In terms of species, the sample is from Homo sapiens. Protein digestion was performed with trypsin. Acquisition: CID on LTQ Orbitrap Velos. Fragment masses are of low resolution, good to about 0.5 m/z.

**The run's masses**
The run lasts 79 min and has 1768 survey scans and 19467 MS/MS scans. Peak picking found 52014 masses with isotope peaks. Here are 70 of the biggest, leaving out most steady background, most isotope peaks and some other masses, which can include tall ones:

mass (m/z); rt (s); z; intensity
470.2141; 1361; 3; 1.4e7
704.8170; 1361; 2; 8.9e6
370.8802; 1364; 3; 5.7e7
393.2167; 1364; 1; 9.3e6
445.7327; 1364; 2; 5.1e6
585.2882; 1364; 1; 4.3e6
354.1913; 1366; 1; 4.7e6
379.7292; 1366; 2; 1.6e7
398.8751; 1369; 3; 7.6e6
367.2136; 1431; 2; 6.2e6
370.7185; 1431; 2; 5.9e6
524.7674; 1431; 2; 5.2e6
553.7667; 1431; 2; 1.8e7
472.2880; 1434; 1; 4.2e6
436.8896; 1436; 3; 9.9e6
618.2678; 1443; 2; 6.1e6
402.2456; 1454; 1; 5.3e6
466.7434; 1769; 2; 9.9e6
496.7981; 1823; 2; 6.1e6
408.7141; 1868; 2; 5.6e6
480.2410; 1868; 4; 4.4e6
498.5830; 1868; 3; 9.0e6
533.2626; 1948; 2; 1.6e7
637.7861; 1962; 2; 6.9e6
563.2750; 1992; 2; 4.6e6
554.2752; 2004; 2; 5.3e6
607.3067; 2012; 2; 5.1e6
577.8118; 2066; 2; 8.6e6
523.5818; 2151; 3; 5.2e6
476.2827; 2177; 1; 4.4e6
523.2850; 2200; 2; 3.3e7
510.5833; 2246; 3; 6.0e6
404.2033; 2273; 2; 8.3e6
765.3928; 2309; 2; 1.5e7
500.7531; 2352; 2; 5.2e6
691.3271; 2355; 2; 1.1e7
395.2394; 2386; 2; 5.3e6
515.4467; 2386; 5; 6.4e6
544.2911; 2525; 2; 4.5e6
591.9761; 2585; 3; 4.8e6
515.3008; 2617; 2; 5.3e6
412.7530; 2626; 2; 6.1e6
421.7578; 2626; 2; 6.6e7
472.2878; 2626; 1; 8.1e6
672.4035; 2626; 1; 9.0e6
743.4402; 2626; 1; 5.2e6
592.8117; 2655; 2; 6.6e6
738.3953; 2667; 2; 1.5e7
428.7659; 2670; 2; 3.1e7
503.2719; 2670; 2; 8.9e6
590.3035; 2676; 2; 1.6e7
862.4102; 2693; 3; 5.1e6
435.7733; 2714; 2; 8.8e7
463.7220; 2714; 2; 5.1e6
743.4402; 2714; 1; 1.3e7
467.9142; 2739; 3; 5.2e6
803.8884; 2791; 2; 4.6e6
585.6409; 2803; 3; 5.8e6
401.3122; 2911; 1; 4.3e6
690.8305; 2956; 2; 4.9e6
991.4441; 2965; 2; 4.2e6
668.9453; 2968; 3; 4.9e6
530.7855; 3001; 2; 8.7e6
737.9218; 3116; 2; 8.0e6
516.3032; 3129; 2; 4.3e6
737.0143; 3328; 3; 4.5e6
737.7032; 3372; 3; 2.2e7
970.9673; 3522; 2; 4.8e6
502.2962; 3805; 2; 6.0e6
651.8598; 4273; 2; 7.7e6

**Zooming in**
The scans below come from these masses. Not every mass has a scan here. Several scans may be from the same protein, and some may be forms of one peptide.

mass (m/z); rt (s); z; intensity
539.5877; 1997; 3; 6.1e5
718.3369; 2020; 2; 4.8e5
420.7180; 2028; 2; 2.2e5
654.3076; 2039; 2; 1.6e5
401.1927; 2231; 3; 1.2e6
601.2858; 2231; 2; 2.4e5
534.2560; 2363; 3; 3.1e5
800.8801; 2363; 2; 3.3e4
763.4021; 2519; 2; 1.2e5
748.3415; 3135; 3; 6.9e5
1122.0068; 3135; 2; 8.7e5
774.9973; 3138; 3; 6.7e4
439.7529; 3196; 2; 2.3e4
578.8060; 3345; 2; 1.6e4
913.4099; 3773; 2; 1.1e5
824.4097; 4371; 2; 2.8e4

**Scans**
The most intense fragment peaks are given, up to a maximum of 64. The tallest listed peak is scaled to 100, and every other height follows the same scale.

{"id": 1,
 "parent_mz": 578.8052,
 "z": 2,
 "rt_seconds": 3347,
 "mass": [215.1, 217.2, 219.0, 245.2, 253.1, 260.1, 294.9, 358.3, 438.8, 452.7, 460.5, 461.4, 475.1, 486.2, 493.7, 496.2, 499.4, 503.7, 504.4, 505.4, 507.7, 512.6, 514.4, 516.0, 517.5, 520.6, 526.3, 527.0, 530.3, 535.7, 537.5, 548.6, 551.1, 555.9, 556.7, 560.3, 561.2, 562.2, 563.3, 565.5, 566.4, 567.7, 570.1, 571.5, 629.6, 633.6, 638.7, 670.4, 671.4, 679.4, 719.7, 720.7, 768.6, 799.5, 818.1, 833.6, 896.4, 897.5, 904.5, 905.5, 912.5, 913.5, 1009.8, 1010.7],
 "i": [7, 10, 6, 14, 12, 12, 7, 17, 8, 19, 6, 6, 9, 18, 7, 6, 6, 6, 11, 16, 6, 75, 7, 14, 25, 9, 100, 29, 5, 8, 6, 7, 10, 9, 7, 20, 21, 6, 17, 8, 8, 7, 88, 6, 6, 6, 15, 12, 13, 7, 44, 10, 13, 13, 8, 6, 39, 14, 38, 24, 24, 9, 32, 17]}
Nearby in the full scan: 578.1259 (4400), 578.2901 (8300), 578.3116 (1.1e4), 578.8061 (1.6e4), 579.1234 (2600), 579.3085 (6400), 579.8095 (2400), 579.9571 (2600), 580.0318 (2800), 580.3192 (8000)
Explained peaks: 253.1 (y2), 671.4 (y6), 799.5 (y7), 912.5 (y8), 530.3 (y9^2), 245.2 (b2), 358.3 (b3), 670.4 (b6), 833.6 (b7), 904.5 (b8), 526.3 (b9^2), 217.2 (a2), 570.1 (p-H2O^2), 905.5 (b8 isotope), 913.5 (y8 isotope)
First choice: PFLKPSYAFS (0.99)
From: RecQ-like DNA helicase BLM (BLM, P54132)

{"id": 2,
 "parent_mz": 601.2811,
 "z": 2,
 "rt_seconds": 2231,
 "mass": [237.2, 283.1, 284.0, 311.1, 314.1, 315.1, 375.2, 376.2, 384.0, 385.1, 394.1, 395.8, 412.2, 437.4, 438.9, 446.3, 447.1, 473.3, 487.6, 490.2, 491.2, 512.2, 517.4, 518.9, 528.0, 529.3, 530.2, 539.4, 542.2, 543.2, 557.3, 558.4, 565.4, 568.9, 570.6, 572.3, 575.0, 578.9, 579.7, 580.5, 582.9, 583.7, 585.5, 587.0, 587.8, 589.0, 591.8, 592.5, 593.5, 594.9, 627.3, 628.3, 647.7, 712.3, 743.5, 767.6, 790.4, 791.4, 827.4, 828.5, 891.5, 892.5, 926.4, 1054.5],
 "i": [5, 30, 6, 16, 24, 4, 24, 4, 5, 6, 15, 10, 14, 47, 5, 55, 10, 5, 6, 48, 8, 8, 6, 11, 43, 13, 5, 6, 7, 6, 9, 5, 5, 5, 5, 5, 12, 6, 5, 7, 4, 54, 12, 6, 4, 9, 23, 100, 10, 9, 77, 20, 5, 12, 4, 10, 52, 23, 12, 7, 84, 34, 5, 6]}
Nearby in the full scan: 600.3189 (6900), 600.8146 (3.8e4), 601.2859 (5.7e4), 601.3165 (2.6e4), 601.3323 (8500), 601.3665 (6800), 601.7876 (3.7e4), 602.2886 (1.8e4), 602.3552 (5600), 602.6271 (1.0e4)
Explained peaks: 375.2 (y3), 490.2 (y4), 627.3 (y5), 314.1 (y5^2), 790.4 (y6), 395.8 (y6^2), 891.5 (y7), 446.3 (y7^2), 1054.5 (y8), 528.0 (y8^2), 311.1 (b2), 412.2 (b3), 712.3 (b5), 827.4 (b6), 926.4 (b7), 473.3 (y4-NH3), 437.4 (y7-H2O^2), 518.9 (y8-H2O^2), 394.1 (b3-H2O), 557.3 (b4-H2O), 283.1 (a2), 592.5 (p-H2O^2), 376.2 (y3 isotope), 491.2 (y4 isotope), 628.3 (y5 isotope), 791.4 (y6 isotope), 828.5 (b6 isotope), 892.5 (y7 isotope)
First choice: FYTYHDVTR (0.99)
From: RecQ-like DNA helicase BLM (BLM, P54132)

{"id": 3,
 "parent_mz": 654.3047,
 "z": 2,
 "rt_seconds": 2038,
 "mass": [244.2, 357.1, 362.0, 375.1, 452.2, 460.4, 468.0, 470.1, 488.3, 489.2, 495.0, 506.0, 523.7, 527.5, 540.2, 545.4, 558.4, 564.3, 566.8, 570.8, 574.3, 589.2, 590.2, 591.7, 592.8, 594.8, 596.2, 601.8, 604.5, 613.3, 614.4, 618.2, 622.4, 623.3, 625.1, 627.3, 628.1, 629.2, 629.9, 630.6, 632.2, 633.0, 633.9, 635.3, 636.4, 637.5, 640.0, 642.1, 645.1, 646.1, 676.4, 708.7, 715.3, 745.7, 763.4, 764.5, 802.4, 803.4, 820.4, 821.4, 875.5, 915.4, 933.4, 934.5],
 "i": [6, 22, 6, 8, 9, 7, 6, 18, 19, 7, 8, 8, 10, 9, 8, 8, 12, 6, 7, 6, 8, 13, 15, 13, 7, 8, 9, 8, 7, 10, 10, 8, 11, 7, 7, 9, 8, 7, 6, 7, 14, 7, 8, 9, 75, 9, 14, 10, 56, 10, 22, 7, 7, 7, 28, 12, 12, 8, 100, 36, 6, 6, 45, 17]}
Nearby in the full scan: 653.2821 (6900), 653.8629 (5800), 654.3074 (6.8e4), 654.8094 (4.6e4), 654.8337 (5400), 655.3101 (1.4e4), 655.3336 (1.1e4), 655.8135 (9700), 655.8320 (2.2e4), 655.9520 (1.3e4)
Explained peaks: 589.2 (y6), 676.4 (y7), 763.4 (y8), 820.4 (y9), 933.4 (y10), 375.1 (b4), 488.3 (b5), 545.4 (b6), 915.4 (y10-H2O), 244.2 (b3-H2O), 357.1 (b4-H2O), 460.4 (a5), 601.8 (b13^2 or y13-H2O^2), 645.1 (p-H2O^2), 489.2 (b5 isotope), 764.5 (y8 isotope), 821.4 (y9 isotope), 934.5 (y10 isotope)
First choice: SSSIIGSSSASHTS (0.99)
From: RecQ-like DNA helicase BLM (BLM, P54132)

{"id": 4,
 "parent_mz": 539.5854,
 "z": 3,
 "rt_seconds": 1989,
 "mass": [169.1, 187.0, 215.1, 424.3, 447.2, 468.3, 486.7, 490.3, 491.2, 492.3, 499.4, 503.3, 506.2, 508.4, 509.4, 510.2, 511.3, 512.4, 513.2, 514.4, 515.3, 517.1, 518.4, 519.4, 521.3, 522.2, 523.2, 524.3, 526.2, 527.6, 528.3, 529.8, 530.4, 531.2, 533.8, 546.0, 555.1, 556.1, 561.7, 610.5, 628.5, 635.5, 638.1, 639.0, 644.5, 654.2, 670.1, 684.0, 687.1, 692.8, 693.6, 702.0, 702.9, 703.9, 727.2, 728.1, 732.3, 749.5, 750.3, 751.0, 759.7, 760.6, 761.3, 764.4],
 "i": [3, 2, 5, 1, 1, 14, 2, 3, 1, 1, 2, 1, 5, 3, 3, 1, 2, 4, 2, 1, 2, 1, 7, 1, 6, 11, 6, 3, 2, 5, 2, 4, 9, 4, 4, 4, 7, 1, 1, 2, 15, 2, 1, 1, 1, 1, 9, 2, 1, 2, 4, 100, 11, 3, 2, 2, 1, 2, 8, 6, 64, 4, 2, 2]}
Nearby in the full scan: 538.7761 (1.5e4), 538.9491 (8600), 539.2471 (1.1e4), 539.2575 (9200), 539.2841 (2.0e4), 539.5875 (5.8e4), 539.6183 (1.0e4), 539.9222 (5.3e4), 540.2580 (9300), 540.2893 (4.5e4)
Explained peaks: 490.3 (y9^2), 628.5 (y11^2), 702.0 (y12^2), 468.3 (y12^3), 759.7 (y13^2), 215.1 (b2), 509.4 (b4), 530.4 (y5-H2O), 750.3 (y13-H2O^2)
First choice: VDFM(ox)ETENSSSVKK (0.99)
From: RecQ-like DNA helicase BLM (BLM, P54132)

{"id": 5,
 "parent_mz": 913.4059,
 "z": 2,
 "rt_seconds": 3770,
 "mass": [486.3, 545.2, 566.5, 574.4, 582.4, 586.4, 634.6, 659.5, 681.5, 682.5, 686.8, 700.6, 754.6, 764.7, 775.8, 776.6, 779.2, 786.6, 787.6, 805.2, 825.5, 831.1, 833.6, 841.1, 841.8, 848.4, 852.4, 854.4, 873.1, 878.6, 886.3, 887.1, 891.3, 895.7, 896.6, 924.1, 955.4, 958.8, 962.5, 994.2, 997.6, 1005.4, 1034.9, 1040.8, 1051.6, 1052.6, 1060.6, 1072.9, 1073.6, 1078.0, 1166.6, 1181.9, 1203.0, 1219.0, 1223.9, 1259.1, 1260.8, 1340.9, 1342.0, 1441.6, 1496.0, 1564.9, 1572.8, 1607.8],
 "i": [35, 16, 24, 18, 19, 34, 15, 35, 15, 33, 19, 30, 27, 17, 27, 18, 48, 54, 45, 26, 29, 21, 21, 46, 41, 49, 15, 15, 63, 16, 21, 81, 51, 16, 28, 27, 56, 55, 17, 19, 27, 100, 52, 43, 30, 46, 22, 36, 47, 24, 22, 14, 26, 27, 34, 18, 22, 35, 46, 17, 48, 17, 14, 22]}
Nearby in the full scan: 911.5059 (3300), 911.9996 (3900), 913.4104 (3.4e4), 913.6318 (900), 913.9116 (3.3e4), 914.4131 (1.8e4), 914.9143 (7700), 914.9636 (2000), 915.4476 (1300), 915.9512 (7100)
Explained peaks: -
First choice: unknown

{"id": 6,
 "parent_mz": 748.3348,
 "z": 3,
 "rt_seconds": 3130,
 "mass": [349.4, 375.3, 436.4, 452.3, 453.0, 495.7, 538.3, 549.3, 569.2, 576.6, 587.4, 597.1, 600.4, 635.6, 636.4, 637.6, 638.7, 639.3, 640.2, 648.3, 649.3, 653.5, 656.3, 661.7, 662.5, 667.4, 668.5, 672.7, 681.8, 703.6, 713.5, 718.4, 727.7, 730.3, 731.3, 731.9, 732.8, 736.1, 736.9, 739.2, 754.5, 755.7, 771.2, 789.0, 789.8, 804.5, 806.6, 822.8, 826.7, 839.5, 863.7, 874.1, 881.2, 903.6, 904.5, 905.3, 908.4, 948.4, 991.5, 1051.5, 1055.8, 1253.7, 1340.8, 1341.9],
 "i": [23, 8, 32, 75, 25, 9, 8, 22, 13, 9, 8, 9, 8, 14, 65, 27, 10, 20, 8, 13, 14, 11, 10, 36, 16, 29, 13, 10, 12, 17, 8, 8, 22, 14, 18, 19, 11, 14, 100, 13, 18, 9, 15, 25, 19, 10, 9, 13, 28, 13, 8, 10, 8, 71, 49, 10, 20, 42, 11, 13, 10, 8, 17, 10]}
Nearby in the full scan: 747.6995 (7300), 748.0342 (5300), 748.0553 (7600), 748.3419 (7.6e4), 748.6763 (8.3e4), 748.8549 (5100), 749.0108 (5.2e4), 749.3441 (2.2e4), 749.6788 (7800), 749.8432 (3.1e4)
Explained peaks: 349.4 (y3), 436.4 (y4), 549.3 (y5), 636.4 (y6), 375.3 (y7^2), 806.6 (y8), 903.6 (y9), 452.3 (y9^2), 597.1 (y12^2), 661.7 (y13^2), 789.0 (y16^2), 667.4 (b5), 754.5 (b6), 1051.5 (b9), 1253.7 (b11), 1340.8 (b12), 804.5 (b15^2), 948.4 (b18^2), 991.5 (b19^2), 649.3 (b5-H2O), 637.6 (y6 isotope), 668.5 (b5 isotope), 1341.9 (b12 isotope)
First choice: YSEWTSPAEDSSPGISLSSSR (0.99)
From: RecQ-like DNA helicase BLM (BLM, P54132)

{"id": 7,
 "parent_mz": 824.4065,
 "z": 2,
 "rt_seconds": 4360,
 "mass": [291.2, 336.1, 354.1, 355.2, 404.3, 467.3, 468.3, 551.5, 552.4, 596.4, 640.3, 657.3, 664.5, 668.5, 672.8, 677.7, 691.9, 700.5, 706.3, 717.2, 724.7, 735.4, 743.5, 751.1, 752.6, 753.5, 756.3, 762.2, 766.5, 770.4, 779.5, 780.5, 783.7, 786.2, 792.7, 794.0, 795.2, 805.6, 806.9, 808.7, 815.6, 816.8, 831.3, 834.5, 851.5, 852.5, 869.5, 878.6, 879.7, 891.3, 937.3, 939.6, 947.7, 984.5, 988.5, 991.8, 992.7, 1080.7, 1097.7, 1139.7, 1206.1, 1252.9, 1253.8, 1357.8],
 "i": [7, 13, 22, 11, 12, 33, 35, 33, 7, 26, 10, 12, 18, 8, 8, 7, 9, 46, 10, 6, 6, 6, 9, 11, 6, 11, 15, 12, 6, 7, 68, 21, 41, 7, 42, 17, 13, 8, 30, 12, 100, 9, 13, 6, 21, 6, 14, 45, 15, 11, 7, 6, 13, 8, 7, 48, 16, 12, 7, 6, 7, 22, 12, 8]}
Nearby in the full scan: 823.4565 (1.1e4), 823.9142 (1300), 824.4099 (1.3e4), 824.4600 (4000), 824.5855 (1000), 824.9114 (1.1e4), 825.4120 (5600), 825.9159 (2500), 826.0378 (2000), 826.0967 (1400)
Explained peaks: 291.2 (y3), 404.3 (y4), 551.5 (y5), 664.5 (y6), 779.5 (y7), 878.6 (y8), 991.8 (y9), 1252.9 (y11), 700.5 (y12^2), 751.1 (y13^2), 657.3 (b5), 770.4 (b6), 869.5 (b7), 984.5 (b8), 1097.7 (b9), 1357.8 (b11), 640.3 (b5-NH3), 753.5 (b6-NH3), 851.5 (b7-H2O), 1080.7 (b9-NH3), 815.6 (p-H2O^2), 552.4 (y5 isotope), 780.5 (y7 isotope), 879.7 (y8 isotope), 992.7 (y9 isotope), 1253.8 (y11 isotope)
First choice: FTM(ox)NM(ox)LVDIFLGSK (0.99)
From: RecQ-like DNA helicase BLM (BLM, P54132)

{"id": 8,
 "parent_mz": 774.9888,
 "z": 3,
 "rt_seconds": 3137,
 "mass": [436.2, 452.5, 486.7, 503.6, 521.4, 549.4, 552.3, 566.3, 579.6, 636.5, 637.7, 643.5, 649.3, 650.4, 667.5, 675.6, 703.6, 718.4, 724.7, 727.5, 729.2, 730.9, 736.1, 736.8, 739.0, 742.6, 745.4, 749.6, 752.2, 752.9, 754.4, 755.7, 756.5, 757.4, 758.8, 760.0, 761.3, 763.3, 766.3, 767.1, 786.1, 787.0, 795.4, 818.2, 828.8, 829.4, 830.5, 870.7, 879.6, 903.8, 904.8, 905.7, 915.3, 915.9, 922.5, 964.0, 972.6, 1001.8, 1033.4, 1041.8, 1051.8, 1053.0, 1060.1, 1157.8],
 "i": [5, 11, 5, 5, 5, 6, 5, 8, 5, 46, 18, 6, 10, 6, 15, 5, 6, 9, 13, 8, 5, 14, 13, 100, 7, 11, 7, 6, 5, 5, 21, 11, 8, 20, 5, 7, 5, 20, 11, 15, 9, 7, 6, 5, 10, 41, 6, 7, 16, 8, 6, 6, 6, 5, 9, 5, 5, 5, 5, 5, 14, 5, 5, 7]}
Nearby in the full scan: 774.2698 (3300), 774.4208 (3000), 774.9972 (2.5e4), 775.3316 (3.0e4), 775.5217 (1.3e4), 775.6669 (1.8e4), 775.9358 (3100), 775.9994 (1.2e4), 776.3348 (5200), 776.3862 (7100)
Against scan 6, the neutral mass is about 79.96 Da heavier. The peaks in common include that scan's b5, b6, y6, y9 and y9^2.
Explained peaks: 636.5 (y6), 749.6 (y7), 903.8 (y9), 452.5 (y9^2), 1157.8 (y11), 579.6 (y11^2), 879.6 (y17^2), 566.3 (b4), 667.5 (b5), 754.4 (b6), 922.5 (b8), 739.0 (b14-H3PO4^2), 736.8 (y14^2 or y15-H3PO4^2), 742.6 (p-H3PO4^3), 637.7 (y6 isotope)
First choice: YSEWTSPAEDSS(ph)PGISLSSSR (0.80) or YSEWTSPAEDS(ph)SPGISLSSSR (0.15)
From: RecQ-like DNA helicase BLM (BLM, P54132)

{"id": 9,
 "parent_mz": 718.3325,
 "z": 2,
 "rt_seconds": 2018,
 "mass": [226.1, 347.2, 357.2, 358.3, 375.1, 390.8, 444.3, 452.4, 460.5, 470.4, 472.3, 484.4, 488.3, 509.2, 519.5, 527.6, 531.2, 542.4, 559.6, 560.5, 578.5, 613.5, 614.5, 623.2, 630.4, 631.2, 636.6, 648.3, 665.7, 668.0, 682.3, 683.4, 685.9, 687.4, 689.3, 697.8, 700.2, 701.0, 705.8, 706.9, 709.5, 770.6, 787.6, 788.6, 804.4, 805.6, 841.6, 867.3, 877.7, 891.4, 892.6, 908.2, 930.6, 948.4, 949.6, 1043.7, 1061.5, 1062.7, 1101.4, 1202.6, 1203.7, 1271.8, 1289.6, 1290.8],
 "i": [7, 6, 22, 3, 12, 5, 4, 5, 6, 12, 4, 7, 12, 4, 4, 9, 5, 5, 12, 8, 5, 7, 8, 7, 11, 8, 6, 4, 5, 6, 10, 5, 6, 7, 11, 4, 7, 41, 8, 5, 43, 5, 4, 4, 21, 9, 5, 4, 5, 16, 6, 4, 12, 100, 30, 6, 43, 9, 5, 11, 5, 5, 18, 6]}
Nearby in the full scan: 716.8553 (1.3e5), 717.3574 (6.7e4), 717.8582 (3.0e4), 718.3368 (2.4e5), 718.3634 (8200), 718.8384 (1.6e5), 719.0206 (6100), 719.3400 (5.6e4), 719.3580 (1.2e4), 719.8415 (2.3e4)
Compared with scan 3, this peptide measures about 128.06 Da heavier. Shared peaks include scan 3's b4 and b5. Shifted by that mass: scan 3's y7 to 804.4 (y8 here), y8 to 891.4 (y9 here), y9 to 948.4 (y10 here), y10 to 1061.5 (y11 here).
Explained peaks: 472.3 (y4), 630.4 (y6), 804.4 (y8), 891.4 (y9), 948.4 (y10), 1061.5 (y11), 375.1 (b4), 488.3 (b5), 1101.4 (b12), 1202.6 (b13), 1289.6 (b14), 357.2 (b4-H2O), 470.4 (b5-H2O), 614.5 (b7-H2O), 788.6 (b9-H2O), 1271.8 (b14-H2O), 347.2 (a4), 460.5 (a5), 709.5 (p-H2O^2), 358.3 (b4-H2O isotope), 805.6 (y8 isotope), 892.6 (y9 isotope), 949.6 (y10 isotope), 1062.7 (y11 isotope), 1203.7 (b13 isotope), 1290.8 (b14 isotope)
First choice: SSSIIGSSSASHTSQ (0.99)
From: RecQ-like DNA helicase BLM (BLM, P54132)

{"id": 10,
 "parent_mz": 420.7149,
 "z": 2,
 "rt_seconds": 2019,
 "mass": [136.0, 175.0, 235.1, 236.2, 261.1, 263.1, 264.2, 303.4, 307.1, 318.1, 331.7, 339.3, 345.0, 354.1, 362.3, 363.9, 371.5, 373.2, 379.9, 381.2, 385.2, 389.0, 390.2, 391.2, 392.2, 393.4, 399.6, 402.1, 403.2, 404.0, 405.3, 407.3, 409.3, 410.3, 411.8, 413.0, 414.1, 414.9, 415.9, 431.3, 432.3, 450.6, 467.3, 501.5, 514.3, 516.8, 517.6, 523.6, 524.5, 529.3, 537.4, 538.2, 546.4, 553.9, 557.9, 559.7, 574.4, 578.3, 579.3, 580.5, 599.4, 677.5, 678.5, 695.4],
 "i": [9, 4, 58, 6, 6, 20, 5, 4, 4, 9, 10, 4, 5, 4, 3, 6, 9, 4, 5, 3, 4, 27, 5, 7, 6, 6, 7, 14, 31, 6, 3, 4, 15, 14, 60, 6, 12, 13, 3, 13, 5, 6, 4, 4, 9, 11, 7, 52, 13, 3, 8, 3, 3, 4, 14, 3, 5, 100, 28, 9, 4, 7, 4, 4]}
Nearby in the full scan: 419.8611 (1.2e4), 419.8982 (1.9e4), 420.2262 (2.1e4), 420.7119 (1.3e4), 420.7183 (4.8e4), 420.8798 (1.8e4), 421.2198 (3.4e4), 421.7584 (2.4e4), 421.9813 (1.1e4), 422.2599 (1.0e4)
Explained peaks: 261.1 (y2), 318.1 (y3), 431.3 (y4), 578.3 (y5), 263.1 (b2), 235.1 (a2), 411.8 (p-H2O^2), 432.3 (y4 isotope), 579.3 (y5 isotope)
First choice: YVM(ox)LGNK (0.98)
From: RecQ-like DNA helicase BLM (BLM, P54132)

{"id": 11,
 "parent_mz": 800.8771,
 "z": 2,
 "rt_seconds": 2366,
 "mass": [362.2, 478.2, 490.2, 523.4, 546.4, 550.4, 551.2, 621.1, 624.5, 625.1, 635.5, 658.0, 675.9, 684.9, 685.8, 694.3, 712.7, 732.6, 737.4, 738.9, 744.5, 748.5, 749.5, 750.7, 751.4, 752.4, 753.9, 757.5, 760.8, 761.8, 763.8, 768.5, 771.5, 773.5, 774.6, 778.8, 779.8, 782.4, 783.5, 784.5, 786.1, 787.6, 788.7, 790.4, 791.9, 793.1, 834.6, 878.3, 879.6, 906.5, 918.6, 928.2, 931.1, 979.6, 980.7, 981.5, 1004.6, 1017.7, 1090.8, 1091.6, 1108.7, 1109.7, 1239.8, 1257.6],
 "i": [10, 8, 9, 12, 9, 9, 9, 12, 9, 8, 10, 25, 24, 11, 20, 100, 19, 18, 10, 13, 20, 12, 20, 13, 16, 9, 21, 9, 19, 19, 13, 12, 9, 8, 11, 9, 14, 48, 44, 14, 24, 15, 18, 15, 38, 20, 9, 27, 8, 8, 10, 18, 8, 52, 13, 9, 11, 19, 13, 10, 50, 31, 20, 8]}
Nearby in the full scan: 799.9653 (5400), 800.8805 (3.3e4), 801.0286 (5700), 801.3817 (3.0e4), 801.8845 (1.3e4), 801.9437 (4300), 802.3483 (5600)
Explained peaks: 635.5 (y6), 749.5 (y7), 979.6 (y9), 1108.7 (y10), 1239.8 (y11), 694.3 (y12^2), 751.4 (y13^2), 362.2 (b3), 791.9 (p-H2O^2), 980.7 (y9 isotope), 1109.7 (y10 isotope)
First choice: VDFMETENSSSVKK (0.99)
From: RecQ-like DNA helicase BLM (BLM, P54132)

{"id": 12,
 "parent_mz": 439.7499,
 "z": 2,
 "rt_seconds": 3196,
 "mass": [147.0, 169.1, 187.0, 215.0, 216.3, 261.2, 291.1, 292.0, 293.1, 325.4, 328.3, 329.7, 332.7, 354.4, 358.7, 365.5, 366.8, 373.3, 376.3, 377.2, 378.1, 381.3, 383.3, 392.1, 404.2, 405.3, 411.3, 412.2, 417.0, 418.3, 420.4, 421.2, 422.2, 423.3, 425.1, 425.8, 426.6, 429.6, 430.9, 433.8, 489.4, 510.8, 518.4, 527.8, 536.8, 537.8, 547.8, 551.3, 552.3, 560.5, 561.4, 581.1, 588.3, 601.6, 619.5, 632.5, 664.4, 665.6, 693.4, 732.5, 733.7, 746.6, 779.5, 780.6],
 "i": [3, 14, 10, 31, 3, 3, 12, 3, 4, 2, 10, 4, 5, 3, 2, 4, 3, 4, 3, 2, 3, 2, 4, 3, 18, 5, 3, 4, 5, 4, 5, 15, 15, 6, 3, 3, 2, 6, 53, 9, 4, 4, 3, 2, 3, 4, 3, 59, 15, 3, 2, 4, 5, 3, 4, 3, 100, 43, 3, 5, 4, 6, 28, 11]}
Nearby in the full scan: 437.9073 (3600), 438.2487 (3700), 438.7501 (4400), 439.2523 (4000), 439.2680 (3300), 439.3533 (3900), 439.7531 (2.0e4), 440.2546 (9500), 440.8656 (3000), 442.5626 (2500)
Against scan 7, the neutral mass is about 769.31 Da lighter. Recurring here: that scan's y3, y4, y5, y6 and y7. Shifted by that mass: that scan's b8 to 215.0 (b2 here), b9 to 328.3 (b3 here), b11 to 588.3 (b5 here).
Explained peaks: 147.0 (y1), 291.1 (y3), 404.2 (y4), 551.3 (y5), 664.4 (y6), 779.5 (y7), 215.0 (b2), 328.3 (b3), 588.3 (b5), 187.0 (a2), 430.9 (p-H2O^2), 405.3 (y4 isotope), 552.3 (y5 isotope), 665.6 (y6 isotope), 780.6 (y7 isotope)
First choice: VDIFLGSK (0.99)
From: RecQ-like DNA helicase BLM (BLM, P54132)

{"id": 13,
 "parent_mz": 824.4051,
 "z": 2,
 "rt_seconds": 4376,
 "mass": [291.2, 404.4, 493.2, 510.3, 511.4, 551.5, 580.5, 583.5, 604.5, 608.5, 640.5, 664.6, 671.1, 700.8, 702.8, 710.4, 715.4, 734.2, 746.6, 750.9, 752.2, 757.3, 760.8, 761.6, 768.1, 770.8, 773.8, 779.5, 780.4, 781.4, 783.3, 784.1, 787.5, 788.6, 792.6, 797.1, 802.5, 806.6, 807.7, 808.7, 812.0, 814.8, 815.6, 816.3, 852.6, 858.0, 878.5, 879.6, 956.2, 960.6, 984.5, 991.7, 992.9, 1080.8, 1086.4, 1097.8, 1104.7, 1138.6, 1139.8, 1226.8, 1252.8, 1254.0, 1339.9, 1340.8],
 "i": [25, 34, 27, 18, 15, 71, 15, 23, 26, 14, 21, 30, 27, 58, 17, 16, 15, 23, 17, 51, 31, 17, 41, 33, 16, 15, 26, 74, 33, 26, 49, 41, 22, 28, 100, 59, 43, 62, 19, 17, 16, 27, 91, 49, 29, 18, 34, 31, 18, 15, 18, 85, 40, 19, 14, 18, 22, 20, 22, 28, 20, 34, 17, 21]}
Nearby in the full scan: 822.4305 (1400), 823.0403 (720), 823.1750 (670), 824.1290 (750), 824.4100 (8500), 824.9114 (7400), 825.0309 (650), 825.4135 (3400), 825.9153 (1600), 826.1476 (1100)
Same precursor as scan 7 and at about the same time. Shared peaks include that scan's y5, y6, y7, y8, y9, y11, y12^2 and y13^2.
Explained peaks: 291.2 (y3), 404.4 (y4), 551.5 (y5), 664.6 (y6), 779.5 (y7), 878.5 (y8), 991.7 (y9), 1138.6 (y10), 1252.8 (y11), 700.8 (y12^2), 750.9 (y13^2), 510.3 (b4), 984.5 (b8), 493.2 (b4-NH3), 1340.8 (b11-NH3), 815.6 (p-H2O^2), 816.3 (p-NH3^2), 780.4 (y7 isotope)
First choice: FTM(ox)NM(ox)LVDIFLGSK (0.99)
From: RecQ-like DNA helicase BLM (BLM, P54132)

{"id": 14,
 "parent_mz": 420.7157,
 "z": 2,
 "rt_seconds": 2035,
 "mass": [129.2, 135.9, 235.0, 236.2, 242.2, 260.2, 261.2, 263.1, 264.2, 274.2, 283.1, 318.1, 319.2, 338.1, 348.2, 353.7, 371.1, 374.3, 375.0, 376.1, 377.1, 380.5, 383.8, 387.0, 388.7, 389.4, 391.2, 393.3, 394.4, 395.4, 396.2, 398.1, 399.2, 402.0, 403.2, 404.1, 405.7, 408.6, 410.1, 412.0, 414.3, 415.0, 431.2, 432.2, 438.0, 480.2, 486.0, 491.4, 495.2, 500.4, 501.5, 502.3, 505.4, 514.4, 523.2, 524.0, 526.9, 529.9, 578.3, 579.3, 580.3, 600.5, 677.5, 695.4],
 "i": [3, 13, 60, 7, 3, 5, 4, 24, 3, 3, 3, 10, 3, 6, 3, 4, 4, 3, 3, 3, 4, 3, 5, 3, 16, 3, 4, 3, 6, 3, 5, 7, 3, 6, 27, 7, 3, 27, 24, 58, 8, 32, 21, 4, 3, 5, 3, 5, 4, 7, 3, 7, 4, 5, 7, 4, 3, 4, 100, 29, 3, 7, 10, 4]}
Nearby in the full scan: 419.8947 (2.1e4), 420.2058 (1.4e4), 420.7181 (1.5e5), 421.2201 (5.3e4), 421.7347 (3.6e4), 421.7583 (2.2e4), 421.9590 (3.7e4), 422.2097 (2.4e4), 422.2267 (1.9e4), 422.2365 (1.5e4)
The same precursor as scan 10 and at about the same time. Recurring here: that scan's b2, y3, y4 and y5.
Explained peaks: 318.1 (y3), 431.2 (y4), 578.3 (y5), 677.5 (y6), 263.1 (b2), 410.1 (b3), 523.2 (b4), 414.3 (y4-NH3), 235.0 (a2), 412.0 (p-H2O^2), 432.2 (y4 isotope), 579.3 (y5 isotope)
First choice: YVM(ox)LGNK (0.99)
From: RecQ-like DNA helicase BLM (BLM, P54132)

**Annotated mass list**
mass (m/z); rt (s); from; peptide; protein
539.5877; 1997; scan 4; VDFM(ox)ETENSSSVKK; BLM
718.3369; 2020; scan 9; SSSIIGSSSASHTSQ; BLM
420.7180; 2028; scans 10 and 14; YVM(ox)LGNK; BLM
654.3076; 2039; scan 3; SSSIIGSSSASHTS; BLM
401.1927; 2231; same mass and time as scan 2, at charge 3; FYTYHDVTR; BLM
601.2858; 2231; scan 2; FYTYHDVTR; BLM
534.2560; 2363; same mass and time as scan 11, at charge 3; VDFMETENSSSVKK; BLM
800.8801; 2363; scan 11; VDFMETENSSSVKK; BLM
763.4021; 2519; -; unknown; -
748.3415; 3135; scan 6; YSEWTSPAEDSSPGISLSSSR; BLM
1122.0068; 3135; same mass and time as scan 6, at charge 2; YSEWTSPAEDSSPGISLSSSR; BLM
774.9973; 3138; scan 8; YSEWTSPAEDSS(ph)PGISLSSSR (site uncertain); BLM
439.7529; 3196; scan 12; VDIFLGSK; BLM
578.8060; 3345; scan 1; PFLKPSYAFS; BLM
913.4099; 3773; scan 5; unknown; -
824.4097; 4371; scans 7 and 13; FTM(ox)NM(ox)LVDIFLGSK; BLM

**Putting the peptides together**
- Scans 1, 2, 3, 4, 6, 7, 8, 9, 10, 11, 12, 13 and 14: 9 peptides of RecQ-like DNA helicase BLM (BLM, P54132). These scans cover residues 992-1000, 1109-1122, 1170-1176, 1187-1200, 1285-1305, 1373-1387 and 1408-1417 of its 1417 residues.